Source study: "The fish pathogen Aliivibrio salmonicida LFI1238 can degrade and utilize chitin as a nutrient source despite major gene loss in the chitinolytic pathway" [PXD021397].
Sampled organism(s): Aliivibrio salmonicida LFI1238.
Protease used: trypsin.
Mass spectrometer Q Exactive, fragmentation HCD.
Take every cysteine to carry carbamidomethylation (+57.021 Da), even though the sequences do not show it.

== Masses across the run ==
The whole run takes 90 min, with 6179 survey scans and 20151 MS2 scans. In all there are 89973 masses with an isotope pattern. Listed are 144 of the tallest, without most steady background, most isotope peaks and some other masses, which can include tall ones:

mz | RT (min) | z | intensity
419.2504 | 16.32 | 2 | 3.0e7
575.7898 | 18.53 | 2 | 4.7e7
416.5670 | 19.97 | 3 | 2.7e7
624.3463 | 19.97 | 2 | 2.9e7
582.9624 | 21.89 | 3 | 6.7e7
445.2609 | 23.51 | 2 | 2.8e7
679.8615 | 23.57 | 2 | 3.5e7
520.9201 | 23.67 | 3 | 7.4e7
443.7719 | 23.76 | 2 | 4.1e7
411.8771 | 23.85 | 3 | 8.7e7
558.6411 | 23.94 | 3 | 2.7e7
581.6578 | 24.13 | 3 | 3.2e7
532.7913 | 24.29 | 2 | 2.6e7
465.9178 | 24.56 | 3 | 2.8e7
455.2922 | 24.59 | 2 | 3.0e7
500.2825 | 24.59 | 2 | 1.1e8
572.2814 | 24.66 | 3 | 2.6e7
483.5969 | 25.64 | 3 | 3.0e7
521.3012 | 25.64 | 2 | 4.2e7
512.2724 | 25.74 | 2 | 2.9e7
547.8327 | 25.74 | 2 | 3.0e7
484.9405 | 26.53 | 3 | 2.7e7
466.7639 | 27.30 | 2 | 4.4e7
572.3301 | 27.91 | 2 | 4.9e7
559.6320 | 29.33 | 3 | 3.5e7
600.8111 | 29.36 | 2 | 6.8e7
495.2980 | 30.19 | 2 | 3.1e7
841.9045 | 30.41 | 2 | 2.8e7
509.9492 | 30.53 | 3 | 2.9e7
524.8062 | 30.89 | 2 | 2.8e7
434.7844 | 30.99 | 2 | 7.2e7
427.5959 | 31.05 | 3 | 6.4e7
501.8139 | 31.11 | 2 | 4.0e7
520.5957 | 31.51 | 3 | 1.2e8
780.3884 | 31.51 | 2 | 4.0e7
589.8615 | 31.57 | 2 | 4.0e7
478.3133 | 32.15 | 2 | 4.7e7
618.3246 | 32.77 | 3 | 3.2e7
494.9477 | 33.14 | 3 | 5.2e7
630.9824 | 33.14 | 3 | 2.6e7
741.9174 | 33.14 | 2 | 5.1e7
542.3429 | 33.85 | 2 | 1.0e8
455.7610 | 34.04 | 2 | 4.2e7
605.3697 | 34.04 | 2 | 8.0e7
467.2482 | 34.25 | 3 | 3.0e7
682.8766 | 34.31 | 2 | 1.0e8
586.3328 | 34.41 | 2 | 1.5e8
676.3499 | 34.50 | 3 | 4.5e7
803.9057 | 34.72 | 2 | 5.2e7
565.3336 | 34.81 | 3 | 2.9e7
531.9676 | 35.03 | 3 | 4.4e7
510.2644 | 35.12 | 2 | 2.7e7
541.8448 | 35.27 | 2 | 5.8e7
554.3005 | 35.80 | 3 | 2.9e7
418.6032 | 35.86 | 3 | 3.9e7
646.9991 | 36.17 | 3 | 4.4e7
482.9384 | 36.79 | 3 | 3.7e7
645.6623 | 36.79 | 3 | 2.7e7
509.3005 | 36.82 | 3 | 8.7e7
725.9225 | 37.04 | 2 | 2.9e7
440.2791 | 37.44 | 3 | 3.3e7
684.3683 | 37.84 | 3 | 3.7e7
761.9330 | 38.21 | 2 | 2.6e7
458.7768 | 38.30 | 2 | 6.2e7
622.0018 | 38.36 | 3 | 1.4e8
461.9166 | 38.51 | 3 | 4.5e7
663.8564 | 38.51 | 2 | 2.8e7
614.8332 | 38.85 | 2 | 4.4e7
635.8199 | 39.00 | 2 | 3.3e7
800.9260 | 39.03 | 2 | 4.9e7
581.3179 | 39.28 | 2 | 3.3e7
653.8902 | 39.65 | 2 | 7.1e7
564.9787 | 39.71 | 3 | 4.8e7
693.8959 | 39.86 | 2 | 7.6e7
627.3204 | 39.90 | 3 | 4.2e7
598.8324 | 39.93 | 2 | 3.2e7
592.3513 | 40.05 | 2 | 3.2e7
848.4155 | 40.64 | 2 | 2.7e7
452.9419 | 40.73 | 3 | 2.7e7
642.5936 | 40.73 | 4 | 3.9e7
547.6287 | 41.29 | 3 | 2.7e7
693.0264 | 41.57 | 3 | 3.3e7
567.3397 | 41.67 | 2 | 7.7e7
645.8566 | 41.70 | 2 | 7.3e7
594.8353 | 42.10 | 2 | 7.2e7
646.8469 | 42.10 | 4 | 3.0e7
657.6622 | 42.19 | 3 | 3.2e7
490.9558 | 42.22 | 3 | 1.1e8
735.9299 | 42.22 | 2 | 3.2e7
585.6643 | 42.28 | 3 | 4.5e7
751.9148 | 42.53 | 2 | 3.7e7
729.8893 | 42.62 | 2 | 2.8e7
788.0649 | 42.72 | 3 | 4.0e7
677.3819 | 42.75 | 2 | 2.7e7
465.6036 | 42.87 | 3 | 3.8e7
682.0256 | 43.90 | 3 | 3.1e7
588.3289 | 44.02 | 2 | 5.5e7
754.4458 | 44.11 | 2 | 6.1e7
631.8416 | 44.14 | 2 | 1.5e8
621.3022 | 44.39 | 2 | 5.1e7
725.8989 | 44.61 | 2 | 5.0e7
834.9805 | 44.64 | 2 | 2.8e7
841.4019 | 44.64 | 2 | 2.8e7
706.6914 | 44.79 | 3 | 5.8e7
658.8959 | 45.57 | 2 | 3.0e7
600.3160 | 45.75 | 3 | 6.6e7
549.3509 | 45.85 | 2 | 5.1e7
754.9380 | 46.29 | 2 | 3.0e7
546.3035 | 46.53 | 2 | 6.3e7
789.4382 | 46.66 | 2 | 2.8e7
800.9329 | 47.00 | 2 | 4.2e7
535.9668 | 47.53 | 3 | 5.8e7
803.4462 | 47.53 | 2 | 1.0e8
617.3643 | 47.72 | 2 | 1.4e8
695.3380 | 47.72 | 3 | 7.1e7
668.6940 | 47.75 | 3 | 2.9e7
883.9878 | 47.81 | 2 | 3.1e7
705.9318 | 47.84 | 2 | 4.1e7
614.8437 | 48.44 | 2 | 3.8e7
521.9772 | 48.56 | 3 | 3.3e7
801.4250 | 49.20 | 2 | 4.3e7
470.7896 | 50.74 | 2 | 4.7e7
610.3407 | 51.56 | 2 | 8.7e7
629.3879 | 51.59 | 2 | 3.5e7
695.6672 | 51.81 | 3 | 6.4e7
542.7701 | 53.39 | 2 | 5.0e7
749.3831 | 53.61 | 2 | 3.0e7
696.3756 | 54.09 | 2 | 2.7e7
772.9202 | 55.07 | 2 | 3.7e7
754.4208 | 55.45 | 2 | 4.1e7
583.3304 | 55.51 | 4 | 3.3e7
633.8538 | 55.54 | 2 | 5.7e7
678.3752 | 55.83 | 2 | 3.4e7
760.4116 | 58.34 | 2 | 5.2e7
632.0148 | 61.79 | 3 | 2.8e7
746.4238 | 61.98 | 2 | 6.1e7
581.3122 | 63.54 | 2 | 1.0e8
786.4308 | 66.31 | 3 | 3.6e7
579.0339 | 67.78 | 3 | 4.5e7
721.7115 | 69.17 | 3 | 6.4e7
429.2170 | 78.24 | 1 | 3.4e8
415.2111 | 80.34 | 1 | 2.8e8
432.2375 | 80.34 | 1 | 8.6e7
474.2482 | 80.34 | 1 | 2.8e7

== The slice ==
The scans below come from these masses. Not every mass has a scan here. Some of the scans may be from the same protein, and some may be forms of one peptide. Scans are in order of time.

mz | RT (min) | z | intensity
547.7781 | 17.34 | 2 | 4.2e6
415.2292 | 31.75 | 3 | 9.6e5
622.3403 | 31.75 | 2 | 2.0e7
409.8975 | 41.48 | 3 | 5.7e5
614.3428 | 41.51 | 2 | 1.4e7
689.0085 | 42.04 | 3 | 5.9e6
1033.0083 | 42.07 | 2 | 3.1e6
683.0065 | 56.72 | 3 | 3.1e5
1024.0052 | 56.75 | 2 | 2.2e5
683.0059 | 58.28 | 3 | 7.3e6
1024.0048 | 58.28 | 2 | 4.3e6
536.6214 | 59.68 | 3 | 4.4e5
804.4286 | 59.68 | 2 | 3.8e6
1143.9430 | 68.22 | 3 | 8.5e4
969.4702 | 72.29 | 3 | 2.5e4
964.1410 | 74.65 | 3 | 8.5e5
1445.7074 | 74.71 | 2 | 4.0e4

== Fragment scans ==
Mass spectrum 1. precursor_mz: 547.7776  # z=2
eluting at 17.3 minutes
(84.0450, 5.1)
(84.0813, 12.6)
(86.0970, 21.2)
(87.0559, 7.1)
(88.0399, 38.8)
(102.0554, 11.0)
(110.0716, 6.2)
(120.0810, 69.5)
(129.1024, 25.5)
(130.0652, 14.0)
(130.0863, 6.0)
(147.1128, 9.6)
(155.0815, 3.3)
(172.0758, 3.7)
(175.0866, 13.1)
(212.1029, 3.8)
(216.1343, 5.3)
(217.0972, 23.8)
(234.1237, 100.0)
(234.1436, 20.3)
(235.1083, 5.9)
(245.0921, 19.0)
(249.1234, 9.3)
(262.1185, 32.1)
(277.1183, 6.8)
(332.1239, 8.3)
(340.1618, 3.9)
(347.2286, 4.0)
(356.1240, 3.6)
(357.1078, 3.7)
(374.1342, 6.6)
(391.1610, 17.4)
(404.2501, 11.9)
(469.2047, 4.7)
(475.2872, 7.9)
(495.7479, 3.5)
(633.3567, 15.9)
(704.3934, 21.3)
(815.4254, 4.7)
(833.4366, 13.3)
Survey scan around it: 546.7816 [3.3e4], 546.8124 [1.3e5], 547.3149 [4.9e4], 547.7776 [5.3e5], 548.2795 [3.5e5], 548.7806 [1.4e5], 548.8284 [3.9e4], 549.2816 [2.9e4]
Annotation:
y1	147.1128
y2	234.1436
y3	347.2286
y4	404.2501
y5	475.2872
y7	633.3567
y8	704.3934
y9	833.4366
b2	262.1185
b3	391.1610
y1-H2O	129.1024
y1-NH3	130.0863
y2-H2O	216.1343
y9-H2O	815.4254
b2-NH3	245.0921
b3-NH3	374.1342
a1	87.0559
a2	234.1237
int(FE-CO)	249.1234
int(FE)	277.1183
immonium E-H2O	84.0450
immonium K-NH3	84.0813
immonium L/I	86.0970
immonium E	102.0554
immonium F	120.0810
Possible sequences: {"NFEAGTAGISK": 0.99}
Source protein: Phosphoglycerate kinase (pgk, B6EMW2)

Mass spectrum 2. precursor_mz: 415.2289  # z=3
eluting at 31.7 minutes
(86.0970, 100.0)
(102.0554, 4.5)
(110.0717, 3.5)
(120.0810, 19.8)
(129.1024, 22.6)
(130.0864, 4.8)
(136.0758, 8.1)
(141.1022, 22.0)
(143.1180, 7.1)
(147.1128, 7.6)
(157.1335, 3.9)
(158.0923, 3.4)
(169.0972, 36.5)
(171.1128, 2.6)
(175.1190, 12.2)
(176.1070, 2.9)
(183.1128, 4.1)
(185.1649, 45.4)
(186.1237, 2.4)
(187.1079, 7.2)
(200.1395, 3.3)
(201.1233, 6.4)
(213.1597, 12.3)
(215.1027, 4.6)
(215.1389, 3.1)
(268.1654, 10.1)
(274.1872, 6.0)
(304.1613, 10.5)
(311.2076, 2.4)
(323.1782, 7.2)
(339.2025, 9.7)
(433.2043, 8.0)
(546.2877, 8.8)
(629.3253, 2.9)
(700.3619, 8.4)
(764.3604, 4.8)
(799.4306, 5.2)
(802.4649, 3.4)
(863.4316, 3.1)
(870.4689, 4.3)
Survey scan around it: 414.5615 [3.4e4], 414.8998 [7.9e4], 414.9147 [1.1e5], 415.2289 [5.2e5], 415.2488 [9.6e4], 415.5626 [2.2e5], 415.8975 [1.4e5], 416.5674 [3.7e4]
Annotation:
y1	175.1190
y2	304.1613
y3	433.2043
y4	546.2877
y6	764.3604
y7	863.4316
b2	213.1597
y1-NH3	158.0923
y5-CH4SO	629.3253
y6-CH4SO	700.3619
y7-CH4SO	799.4306
y8-CH4SO	870.4689
a2	185.1649
int(PA-CO)	141.1022
int(AV-CO)	143.1180
int(PA)	169.0972
int(AV)	171.1128
int(PAV)	268.1654
int(PAVA)	339.2025
immonium L/I	86.0970
immonium E	102.0554
Possible sequences: {"VLPAVAM[Oxidation]LEER": 0.99}
Source protein: Phosphoglycerate kinase (pgk, B6EMW2)

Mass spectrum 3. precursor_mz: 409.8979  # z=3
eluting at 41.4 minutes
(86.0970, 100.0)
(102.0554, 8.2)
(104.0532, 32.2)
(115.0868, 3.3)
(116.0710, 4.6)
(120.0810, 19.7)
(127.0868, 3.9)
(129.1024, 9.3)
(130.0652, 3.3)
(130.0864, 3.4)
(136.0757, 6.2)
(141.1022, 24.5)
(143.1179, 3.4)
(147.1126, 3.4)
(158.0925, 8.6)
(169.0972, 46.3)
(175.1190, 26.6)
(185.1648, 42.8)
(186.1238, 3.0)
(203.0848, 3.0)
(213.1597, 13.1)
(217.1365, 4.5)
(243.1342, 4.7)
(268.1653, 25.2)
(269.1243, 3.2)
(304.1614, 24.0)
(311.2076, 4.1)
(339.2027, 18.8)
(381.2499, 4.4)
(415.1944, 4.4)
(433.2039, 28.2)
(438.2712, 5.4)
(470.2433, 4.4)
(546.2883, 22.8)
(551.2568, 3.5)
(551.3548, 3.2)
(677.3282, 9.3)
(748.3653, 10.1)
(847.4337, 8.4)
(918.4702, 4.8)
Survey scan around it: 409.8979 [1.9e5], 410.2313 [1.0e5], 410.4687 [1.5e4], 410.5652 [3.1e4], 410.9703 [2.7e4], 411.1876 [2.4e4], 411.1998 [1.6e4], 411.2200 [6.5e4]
Compared with scan 2, the neutral mass is about 15.99 Da lighter. Recurring here: scan 2's b2, y1, y2, y3 and y4. Moved by the same mass: that scan's y6 to 748.3653, y7 to 847.4337.
Annotation:
y1	175.1190
y2	304.1614
y3	433.2039
y4	546.2883
y5	677.3282
y6	748.3653
y7	847.4337
y8	918.4702
b2	213.1597
b4	381.2499
b6	551.3548
y1-NH3	158.0925
y3-H2O	415.1944
a2	185.1648
int(PA-CO)	141.1022
int(PA)	169.0972
int(AM)	203.0848
int(LE)	243.1342
int(PAV)	268.1653
int(PAVA)	339.2027
int(PAVAM)	470.2433
immonium L/I	86.0970
immonium E	102.0554
immonium M	104.0532
Possible sequences: {"VLPAVAMLEER": 0.99}
Source protein: Phosphoglycerate kinase (pgk, B6EMW2)

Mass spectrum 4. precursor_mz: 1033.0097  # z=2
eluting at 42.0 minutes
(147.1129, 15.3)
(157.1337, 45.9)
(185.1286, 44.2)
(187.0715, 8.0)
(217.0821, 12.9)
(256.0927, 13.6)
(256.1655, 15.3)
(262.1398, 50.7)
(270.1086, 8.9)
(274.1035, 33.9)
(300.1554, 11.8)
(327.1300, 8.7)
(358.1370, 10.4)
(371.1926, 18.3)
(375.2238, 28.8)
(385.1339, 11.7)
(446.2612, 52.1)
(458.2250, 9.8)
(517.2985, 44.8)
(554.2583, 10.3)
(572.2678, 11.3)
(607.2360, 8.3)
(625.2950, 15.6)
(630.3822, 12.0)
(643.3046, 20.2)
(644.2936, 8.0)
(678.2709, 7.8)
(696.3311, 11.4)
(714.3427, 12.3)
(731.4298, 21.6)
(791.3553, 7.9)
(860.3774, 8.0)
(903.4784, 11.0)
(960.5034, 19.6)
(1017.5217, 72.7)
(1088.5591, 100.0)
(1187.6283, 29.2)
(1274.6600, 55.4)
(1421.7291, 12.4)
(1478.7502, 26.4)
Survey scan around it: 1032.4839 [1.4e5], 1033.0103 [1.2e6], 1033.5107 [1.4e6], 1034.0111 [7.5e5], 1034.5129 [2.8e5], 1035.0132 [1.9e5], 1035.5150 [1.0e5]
Annotation:
y1	147.1129
y2	262.1398
y3	375.2238
y4	446.2612
y5	517.2985
y6	630.3822
y7	731.4298
y9	903.4784
y10	960.5034
y11	1017.5217
y12	1088.5591
y13	1187.6283
y14	1274.6600
y15	1421.7291
y16	1478.7502
b2	185.1286
b3	256.1655
b4	371.1926
b5	458.2250
b7	644.2936
b8	791.3553
b9-H2O	860.3774
a2	157.1337
int(AD)	187.0715
int(SE)	217.0821
int(ADS-H2O)	256.0927
int(ADS)	274.1035
int(IAD)	300.1554
Possible sequences: {"AIADSEGFSVAGGGDTLAAIDK": 0.99}
Source protein: Phosphoglycerate kinase (pgk, B6EMW2)

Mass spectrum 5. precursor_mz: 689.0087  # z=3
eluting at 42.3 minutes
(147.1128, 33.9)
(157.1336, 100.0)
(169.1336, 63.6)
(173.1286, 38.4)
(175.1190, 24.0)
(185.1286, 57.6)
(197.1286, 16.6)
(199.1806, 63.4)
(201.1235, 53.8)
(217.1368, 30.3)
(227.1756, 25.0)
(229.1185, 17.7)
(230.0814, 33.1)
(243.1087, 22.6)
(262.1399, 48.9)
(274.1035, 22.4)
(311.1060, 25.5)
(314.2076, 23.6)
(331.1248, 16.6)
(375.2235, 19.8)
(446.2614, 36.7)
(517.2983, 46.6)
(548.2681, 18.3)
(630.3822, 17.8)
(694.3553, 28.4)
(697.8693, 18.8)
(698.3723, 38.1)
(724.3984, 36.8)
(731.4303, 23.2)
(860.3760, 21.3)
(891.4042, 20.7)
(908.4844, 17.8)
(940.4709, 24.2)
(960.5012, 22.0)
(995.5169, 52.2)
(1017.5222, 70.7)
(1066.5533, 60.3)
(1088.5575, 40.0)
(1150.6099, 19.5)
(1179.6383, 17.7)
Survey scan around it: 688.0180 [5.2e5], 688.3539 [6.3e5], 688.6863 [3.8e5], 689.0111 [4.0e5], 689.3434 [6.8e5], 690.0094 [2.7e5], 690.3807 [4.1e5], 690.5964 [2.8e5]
The same neutral mass as scan 4, at another charge and at about the same time. Shared peaks include scan 4's y3, y4, y5, y6, y7, y10, y11 and y12.
Annotation:
y1	147.1128
y2	262.1399
y3	375.2235
y4	446.2614
y5	517.2983
y6	630.3822
y7	731.4303
y10	960.5012
y11	1017.5222
y12	1088.5575
b2	185.1286
b9-H2O	860.3760
a2	157.1336
int(AGGG)	243.1087
int(ADS)	274.1035
int(GGDT)	331.1248
Possible sequences: {"AIADSEGFSVAGGGDTLAAIDK": 0.99}
Source protein: Phosphoglycerate kinase (pgk, B6EMW2)

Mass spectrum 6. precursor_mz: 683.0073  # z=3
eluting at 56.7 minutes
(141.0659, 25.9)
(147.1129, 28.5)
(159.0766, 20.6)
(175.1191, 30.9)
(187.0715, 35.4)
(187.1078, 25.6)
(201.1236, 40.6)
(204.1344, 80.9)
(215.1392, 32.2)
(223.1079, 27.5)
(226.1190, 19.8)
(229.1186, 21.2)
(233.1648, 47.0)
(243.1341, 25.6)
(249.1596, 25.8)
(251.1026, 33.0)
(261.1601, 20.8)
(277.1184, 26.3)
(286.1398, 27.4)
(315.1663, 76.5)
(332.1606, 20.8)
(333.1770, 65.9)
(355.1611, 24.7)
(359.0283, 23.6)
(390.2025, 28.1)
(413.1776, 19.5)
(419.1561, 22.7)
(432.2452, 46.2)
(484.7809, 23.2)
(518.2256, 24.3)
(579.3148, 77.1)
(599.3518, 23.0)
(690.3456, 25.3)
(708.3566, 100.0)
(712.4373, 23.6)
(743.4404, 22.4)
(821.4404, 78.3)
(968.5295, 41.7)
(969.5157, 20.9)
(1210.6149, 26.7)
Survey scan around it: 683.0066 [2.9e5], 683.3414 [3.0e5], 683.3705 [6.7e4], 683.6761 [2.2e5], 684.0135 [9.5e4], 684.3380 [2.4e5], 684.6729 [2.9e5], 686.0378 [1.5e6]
Annotation:
y1	147.1129
y2	204.1344
y3	333.1770
y4	432.2452
y5	579.3148
y6	708.3566
y7	821.4404
y12	1210.6149
b2	187.0715
b3	286.1398
y2-NH3	187.1078
y3-H2O	315.1663
y6-H2O	690.3456
b4-H2O	355.1611
b5-H2O	518.2256
a2	159.0766
int(IS)	201.1236
int(LE-CO)	215.1392
int(SY-CO)	223.1079
int(VE)	229.1186
int(FL-CO)	233.1648
int(LE)	243.1341
int(SY)	251.1026
int(FL)	261.1601
int(EF)	277.1184
int(FLE)	390.2025
Possible sequences: {"ADVSYISTGGGAFLEFVEGK": 0.99}
Source protein: Phosphoglycerate kinase (pgk, B6EMW2)

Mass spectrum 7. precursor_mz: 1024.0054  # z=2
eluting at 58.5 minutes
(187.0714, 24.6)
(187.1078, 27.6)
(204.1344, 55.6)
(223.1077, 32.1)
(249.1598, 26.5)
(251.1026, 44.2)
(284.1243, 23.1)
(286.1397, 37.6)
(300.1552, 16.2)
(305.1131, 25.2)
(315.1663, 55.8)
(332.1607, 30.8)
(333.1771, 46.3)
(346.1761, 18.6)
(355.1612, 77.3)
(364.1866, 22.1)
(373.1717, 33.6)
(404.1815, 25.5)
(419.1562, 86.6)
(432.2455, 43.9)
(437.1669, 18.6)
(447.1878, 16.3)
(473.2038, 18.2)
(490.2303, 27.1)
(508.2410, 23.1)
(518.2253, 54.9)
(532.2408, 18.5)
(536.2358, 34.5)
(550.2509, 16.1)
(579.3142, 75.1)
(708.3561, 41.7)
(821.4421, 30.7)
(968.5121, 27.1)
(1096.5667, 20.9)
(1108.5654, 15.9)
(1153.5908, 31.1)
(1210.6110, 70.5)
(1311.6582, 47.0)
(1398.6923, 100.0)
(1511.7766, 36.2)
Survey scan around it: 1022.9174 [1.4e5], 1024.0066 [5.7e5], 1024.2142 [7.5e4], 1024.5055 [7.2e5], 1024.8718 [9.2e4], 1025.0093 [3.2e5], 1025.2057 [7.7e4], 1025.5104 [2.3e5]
The same neutral mass as scan 6, in a different charge state, but 2 min later. Recurring here: that scan's b3, y2, y3, y4, y5, y6, y7 and y12.
Annotation:
y2	204.1344
y3	333.1771
y4	432.2455
y5	579.3142
y6	708.3561
y7	821.4421
y8	968.5121
y10	1096.5667
y11	1153.5908
y12	1210.6110
y13	1311.6582
y14	1398.6923
y15	1511.7766
b2	187.0714
b3	286.1397
b4	373.1717
b5	536.2358
y2-NH3	187.1078
y3-H2O	315.1663
b4-H2O	355.1612
b5-H2O	518.2253
a5	508.2410
int(SY-CO)	223.1077
int(SY)	251.1026
int(SYI-H2O)	346.1761
int(SYI)	364.1866
Possible sequences: {"ADVSYISTGGGAFLEFVEGK": 0.99}
Source protein: Phosphoglycerate kinase (pgk, B6EMW2)

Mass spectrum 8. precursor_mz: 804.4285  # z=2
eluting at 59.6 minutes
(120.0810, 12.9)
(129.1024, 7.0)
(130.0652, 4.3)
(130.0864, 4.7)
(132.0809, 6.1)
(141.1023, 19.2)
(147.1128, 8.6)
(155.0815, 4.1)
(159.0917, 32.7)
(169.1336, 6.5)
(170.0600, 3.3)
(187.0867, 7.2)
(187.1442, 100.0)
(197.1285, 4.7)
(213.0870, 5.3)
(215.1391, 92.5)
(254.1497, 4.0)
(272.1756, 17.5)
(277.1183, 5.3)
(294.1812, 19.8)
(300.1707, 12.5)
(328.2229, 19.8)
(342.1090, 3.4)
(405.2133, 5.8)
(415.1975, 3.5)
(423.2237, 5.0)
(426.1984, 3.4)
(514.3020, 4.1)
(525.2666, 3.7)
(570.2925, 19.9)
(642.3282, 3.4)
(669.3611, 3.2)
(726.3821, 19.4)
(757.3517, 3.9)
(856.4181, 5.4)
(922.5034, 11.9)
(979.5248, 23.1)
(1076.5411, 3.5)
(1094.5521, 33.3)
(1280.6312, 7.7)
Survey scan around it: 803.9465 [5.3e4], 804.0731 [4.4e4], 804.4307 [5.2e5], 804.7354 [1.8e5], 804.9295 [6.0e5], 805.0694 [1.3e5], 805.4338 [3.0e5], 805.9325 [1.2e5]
Annotation:
y1	147.1128
y2	294.1812
y3	423.2237
y4	570.2925
y5	669.3611
y6	726.3821
y8	922.5034
y9	979.5248
y10	1094.5521
y11	1280.6312
b2	215.1391
b3	328.2229
b4	514.3020
y1-H2O	129.1024
y1-NH3	130.0864
y3-H2O	405.2133
y10-H2O	1076.5411
b2-H2O	197.1285
a2	187.1442
int(GP)	155.0815
int(GPV)	254.1497
int(LW-CO)	272.1756
int(FE)	277.1183
int(LW)	300.1707
int(LWN[Deamidated])	415.1975
immonium F	120.0810
immonium W	159.0917
Possible sequences: {"TILWN[Deamidated]GPVGVFEFK": 0.99}
Source protein: Phosphoglycerate kinase (pgk, B6EMW2)

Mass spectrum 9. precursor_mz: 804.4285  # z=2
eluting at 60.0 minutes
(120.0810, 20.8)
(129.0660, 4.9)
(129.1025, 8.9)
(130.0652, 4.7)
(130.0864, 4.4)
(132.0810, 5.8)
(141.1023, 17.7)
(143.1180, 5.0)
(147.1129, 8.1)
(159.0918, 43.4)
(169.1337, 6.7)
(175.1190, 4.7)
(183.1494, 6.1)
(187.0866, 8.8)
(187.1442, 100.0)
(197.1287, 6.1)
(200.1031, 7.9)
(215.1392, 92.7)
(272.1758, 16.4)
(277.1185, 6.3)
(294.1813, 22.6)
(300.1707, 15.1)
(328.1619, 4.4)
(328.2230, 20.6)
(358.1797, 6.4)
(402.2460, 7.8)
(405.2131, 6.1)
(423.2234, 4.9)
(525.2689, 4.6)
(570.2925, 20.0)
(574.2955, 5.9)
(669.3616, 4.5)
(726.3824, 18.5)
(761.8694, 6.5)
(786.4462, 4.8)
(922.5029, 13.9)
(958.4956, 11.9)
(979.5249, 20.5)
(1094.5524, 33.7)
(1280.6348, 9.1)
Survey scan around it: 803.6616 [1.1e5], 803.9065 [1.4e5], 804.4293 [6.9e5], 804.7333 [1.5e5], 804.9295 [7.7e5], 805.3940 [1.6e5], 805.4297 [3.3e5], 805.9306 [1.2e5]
Same precursor as scan 8 and at about the same time. Recurring here: that scan's y3, y4, y5, y6, y8, y9, y10 and y11.
Annotation:
y1	147.1129
y2	294.1813
y3	423.2234
y4	570.2925
y5	669.3616
y6	726.3824
y8	922.5029
y9	979.5249
y10	1094.5524
y11	1280.6348
b2	215.1392
b3	328.2230
y1-H2O	129.1025
y1-NH3	130.0864
y3-H2O	405.2131
b2-H2O	197.1287
a2	187.1442
int(LW-CO)	272.1758
int(FE)	277.1185
int(LW)	300.1707
immonium F	120.0810
immonium W	159.0918
Possible sequences: {"TILWN[Deamidated]GPVGVFEFK": 0.99}
Source protein: Phosphoglycerate kinase (pgk, B6EMW2)

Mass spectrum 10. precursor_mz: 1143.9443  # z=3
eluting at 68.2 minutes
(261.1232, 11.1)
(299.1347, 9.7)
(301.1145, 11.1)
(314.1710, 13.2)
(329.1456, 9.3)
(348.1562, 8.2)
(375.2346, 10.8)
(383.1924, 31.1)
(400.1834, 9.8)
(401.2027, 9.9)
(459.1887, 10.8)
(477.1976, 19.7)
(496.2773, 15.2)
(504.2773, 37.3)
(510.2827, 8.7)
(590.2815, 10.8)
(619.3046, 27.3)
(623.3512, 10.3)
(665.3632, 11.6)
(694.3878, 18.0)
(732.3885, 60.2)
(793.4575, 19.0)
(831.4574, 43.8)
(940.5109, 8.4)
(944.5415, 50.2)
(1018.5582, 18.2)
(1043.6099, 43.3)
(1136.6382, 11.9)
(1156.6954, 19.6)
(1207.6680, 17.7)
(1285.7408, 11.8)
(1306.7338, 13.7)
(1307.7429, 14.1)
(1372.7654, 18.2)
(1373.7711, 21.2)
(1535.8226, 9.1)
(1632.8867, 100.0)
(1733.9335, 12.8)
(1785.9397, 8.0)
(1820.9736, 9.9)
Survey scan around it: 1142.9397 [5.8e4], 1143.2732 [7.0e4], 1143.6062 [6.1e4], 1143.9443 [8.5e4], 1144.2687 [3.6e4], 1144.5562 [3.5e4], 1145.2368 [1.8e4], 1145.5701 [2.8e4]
Annotation:
y3	375.2346
y4	504.2773
y5	619.3046
y6	732.3885
y7	831.4574
y8	944.5415
y9	1043.6099
y10	1156.6954
y11	1285.7408
y12	1372.7654
y14	1632.8867
y15	1733.9335
y16	1820.9736
b3	314.1710
b4	401.2027
b9	940.5109
b11	1136.6382
b12	1207.6680
b13	1306.7338
b4-H2O	383.1924
b5-H2O	496.2773
b10-H2O++	510.2827
int(PY)	261.1232
int(PNS)	299.1347
int(GGDA)	301.1145
int(VGGD)	329.1456
int(PYS)	348.1562
int(PYSE)	477.1976
int(PYSEI)	590.2815
b13 isotope	1307.7429
y12 isotope	1373.7711
Possible sequences: {"AELSIKPNSPVAVGGDASTPYSEIVLVLDELSR selected as M+3": 0.99}
Source protein: Tol-Pal system protein TolR (tolR, B6EGK1)

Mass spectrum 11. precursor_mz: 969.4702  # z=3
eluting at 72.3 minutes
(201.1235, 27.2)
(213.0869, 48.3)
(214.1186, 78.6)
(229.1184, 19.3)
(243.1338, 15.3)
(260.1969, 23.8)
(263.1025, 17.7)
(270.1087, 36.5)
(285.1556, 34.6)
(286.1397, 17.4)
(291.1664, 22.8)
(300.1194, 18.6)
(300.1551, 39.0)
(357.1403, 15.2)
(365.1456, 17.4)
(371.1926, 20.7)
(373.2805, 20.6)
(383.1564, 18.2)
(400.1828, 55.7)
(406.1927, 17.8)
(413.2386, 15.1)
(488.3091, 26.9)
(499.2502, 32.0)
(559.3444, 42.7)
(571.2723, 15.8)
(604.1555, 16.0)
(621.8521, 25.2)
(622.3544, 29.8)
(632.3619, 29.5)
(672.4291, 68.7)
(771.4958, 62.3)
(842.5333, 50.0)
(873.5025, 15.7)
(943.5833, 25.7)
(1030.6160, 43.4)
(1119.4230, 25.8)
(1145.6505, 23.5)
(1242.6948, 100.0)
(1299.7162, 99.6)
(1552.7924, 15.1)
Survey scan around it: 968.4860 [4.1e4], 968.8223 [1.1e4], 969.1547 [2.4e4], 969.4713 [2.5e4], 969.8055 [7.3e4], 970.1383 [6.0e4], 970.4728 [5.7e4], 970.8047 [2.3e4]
Annotation:
y2	260.1969
y3	373.2805
y4	488.3091
y5	559.3444
y6	672.4291
y7	771.4958
y8	842.5333
y9	943.5833
y10	1030.6160
y11	1145.6505
y12	1242.6948
y12++	621.8521
y13	1299.7162
b2	214.1186
b3	285.1556
b4	400.1828
b5	499.2502
b10	1119.4230
b4-NH3	383.1564
int(DL-CO)	201.1235
int(PD)	213.0869
int(DL)	229.1184
int(FD)	263.1025
int(GPD)	270.1087
int(VAD)	286.1397
int(PDS)	300.1194
int(LAD)	300.1551
int(GPDS)	357.1403
int(LADI)	413.2386
int(PDSTAV)	571.2723
y12++ isotope	622.3544
Possible sequences: {"NVADVQDDDM[Oxidation]IFDLGPDSTAVLADIIK": 0.99}
Source protein: Phosphoglycerate kinase (pgk, B6EMW2)

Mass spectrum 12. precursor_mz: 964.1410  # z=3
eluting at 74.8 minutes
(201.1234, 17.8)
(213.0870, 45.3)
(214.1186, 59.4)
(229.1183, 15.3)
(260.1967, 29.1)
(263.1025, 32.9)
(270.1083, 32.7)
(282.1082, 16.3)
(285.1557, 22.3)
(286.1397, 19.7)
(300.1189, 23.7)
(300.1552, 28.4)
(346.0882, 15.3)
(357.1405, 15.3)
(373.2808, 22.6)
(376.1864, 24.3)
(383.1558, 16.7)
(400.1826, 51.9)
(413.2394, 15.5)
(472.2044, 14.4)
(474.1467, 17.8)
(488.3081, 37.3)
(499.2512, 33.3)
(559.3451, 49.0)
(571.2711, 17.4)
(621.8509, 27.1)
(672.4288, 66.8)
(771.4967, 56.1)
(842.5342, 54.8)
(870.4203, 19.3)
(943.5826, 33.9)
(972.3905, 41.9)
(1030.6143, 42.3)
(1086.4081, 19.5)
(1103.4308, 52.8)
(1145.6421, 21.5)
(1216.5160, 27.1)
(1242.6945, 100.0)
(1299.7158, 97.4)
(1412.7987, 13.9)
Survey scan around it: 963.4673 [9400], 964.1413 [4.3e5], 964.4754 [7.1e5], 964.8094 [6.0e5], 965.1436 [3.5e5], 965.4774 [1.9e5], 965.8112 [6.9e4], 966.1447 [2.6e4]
Compared with scan 11, this peptide measures about 15.99 Da lighter. The peaks in common include scan 11's y7, y8, y9, y10, y11, y12, y12++ and y13. Moved by the same mass: that scan's b10 to 1103.4308.
Annotation:
y2	260.1967
y3	373.2808
y4	488.3081
y5	559.3451
y6	672.4288
y7	771.4967
y8	842.5342
y9	943.5826
y10	1030.6143
y11	1145.6421
y12	1242.6945
y12++	621.8509
y13	1299.7158
y14	1412.7987
b2	214.1186
b3	285.1557
b4	400.1826
b5	499.2512
b9	972.3905
b10	1103.4308
b11	1216.5160
b4-NH3	383.1558
b10-NH3	1086.4081
int(DL-CO)	201.1234
int(PD)	213.0870
int(DL)	229.1183
int(FD)	263.1025
int(GPD)	270.1083
int(PDS-H2O)	282.1082
int(VAD)	286.1397
int(PDS)	300.1189
int(LAD)	300.1552
int(DDD)	346.0882
int(GPDS)	357.1405
int(IFD)	376.1864
int(LADI)	413.2394
int(PDSTA)	472.2044
int(QDDD)	474.1467
int(PDSTAV)	571.2711
Possible sequences: {"NVADVQDDDMIFDLGPDSTAVLADIIK": 0.99}
Source protein: Phosphoglycerate kinase (pgk, B6EMW2)

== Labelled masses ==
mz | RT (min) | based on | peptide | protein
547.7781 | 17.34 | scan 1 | NFEAGTAGISK | pgk
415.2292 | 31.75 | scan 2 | VLPAVAM[Oxidation]LEER | pgk
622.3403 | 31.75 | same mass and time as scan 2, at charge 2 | VLPAVAM[Oxidation]LEER | pgk
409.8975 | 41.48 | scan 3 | VLPAVAMLEER | pgk
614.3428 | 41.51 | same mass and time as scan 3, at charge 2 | VLPAVAMLEER | pgk
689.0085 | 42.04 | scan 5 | AIADSEGFSVAGGGDTLAAIDK | pgk
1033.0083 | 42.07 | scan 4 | AIADSEGFSVAGGGDTLAAIDK | pgk
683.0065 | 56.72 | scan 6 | ADVSYISTGGGAFLEFVEGK | pgk
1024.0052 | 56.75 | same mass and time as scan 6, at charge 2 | ADVSYISTGGGAFLEFVEGK | pgk
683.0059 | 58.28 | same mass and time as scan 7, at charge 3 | ADVSYISTGGGAFLEFVEGK | pgk
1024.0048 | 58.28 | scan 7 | ADVSYISTGGGAFLEFVEGK | pgk
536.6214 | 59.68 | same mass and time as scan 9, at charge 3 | TILWN[Deamidated]GPVGVFEFK | pgk
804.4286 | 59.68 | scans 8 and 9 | TILWN[Deamidated]GPVGVFEFK | pgk
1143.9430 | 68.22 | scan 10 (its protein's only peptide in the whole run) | AELSIKPNSPVAVGGDASTPYSEIVLVLDELSR selected as M+3 | tolR (rests on one peptide)
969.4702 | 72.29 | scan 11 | NVADVQDDDM[Oxidation]IFDLGPDSTAVLADIIK | pgk
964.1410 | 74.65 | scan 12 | NVADVQDDDMIFDLGPDSTAVLADIIK | pgk
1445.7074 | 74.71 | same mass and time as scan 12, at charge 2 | NVADVQDDDMIFDLGPDSTAVLADIIK | pgk

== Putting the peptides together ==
- Scans 1, 2, 3, 4, 5, 6, 7, 8, 9, 11 and 12: 6 peptides of Phosphoglycerate kinase (pgk, B6EMW2). These scans cover residues 273-299, 303-349 and 354-384 of its 387 residues.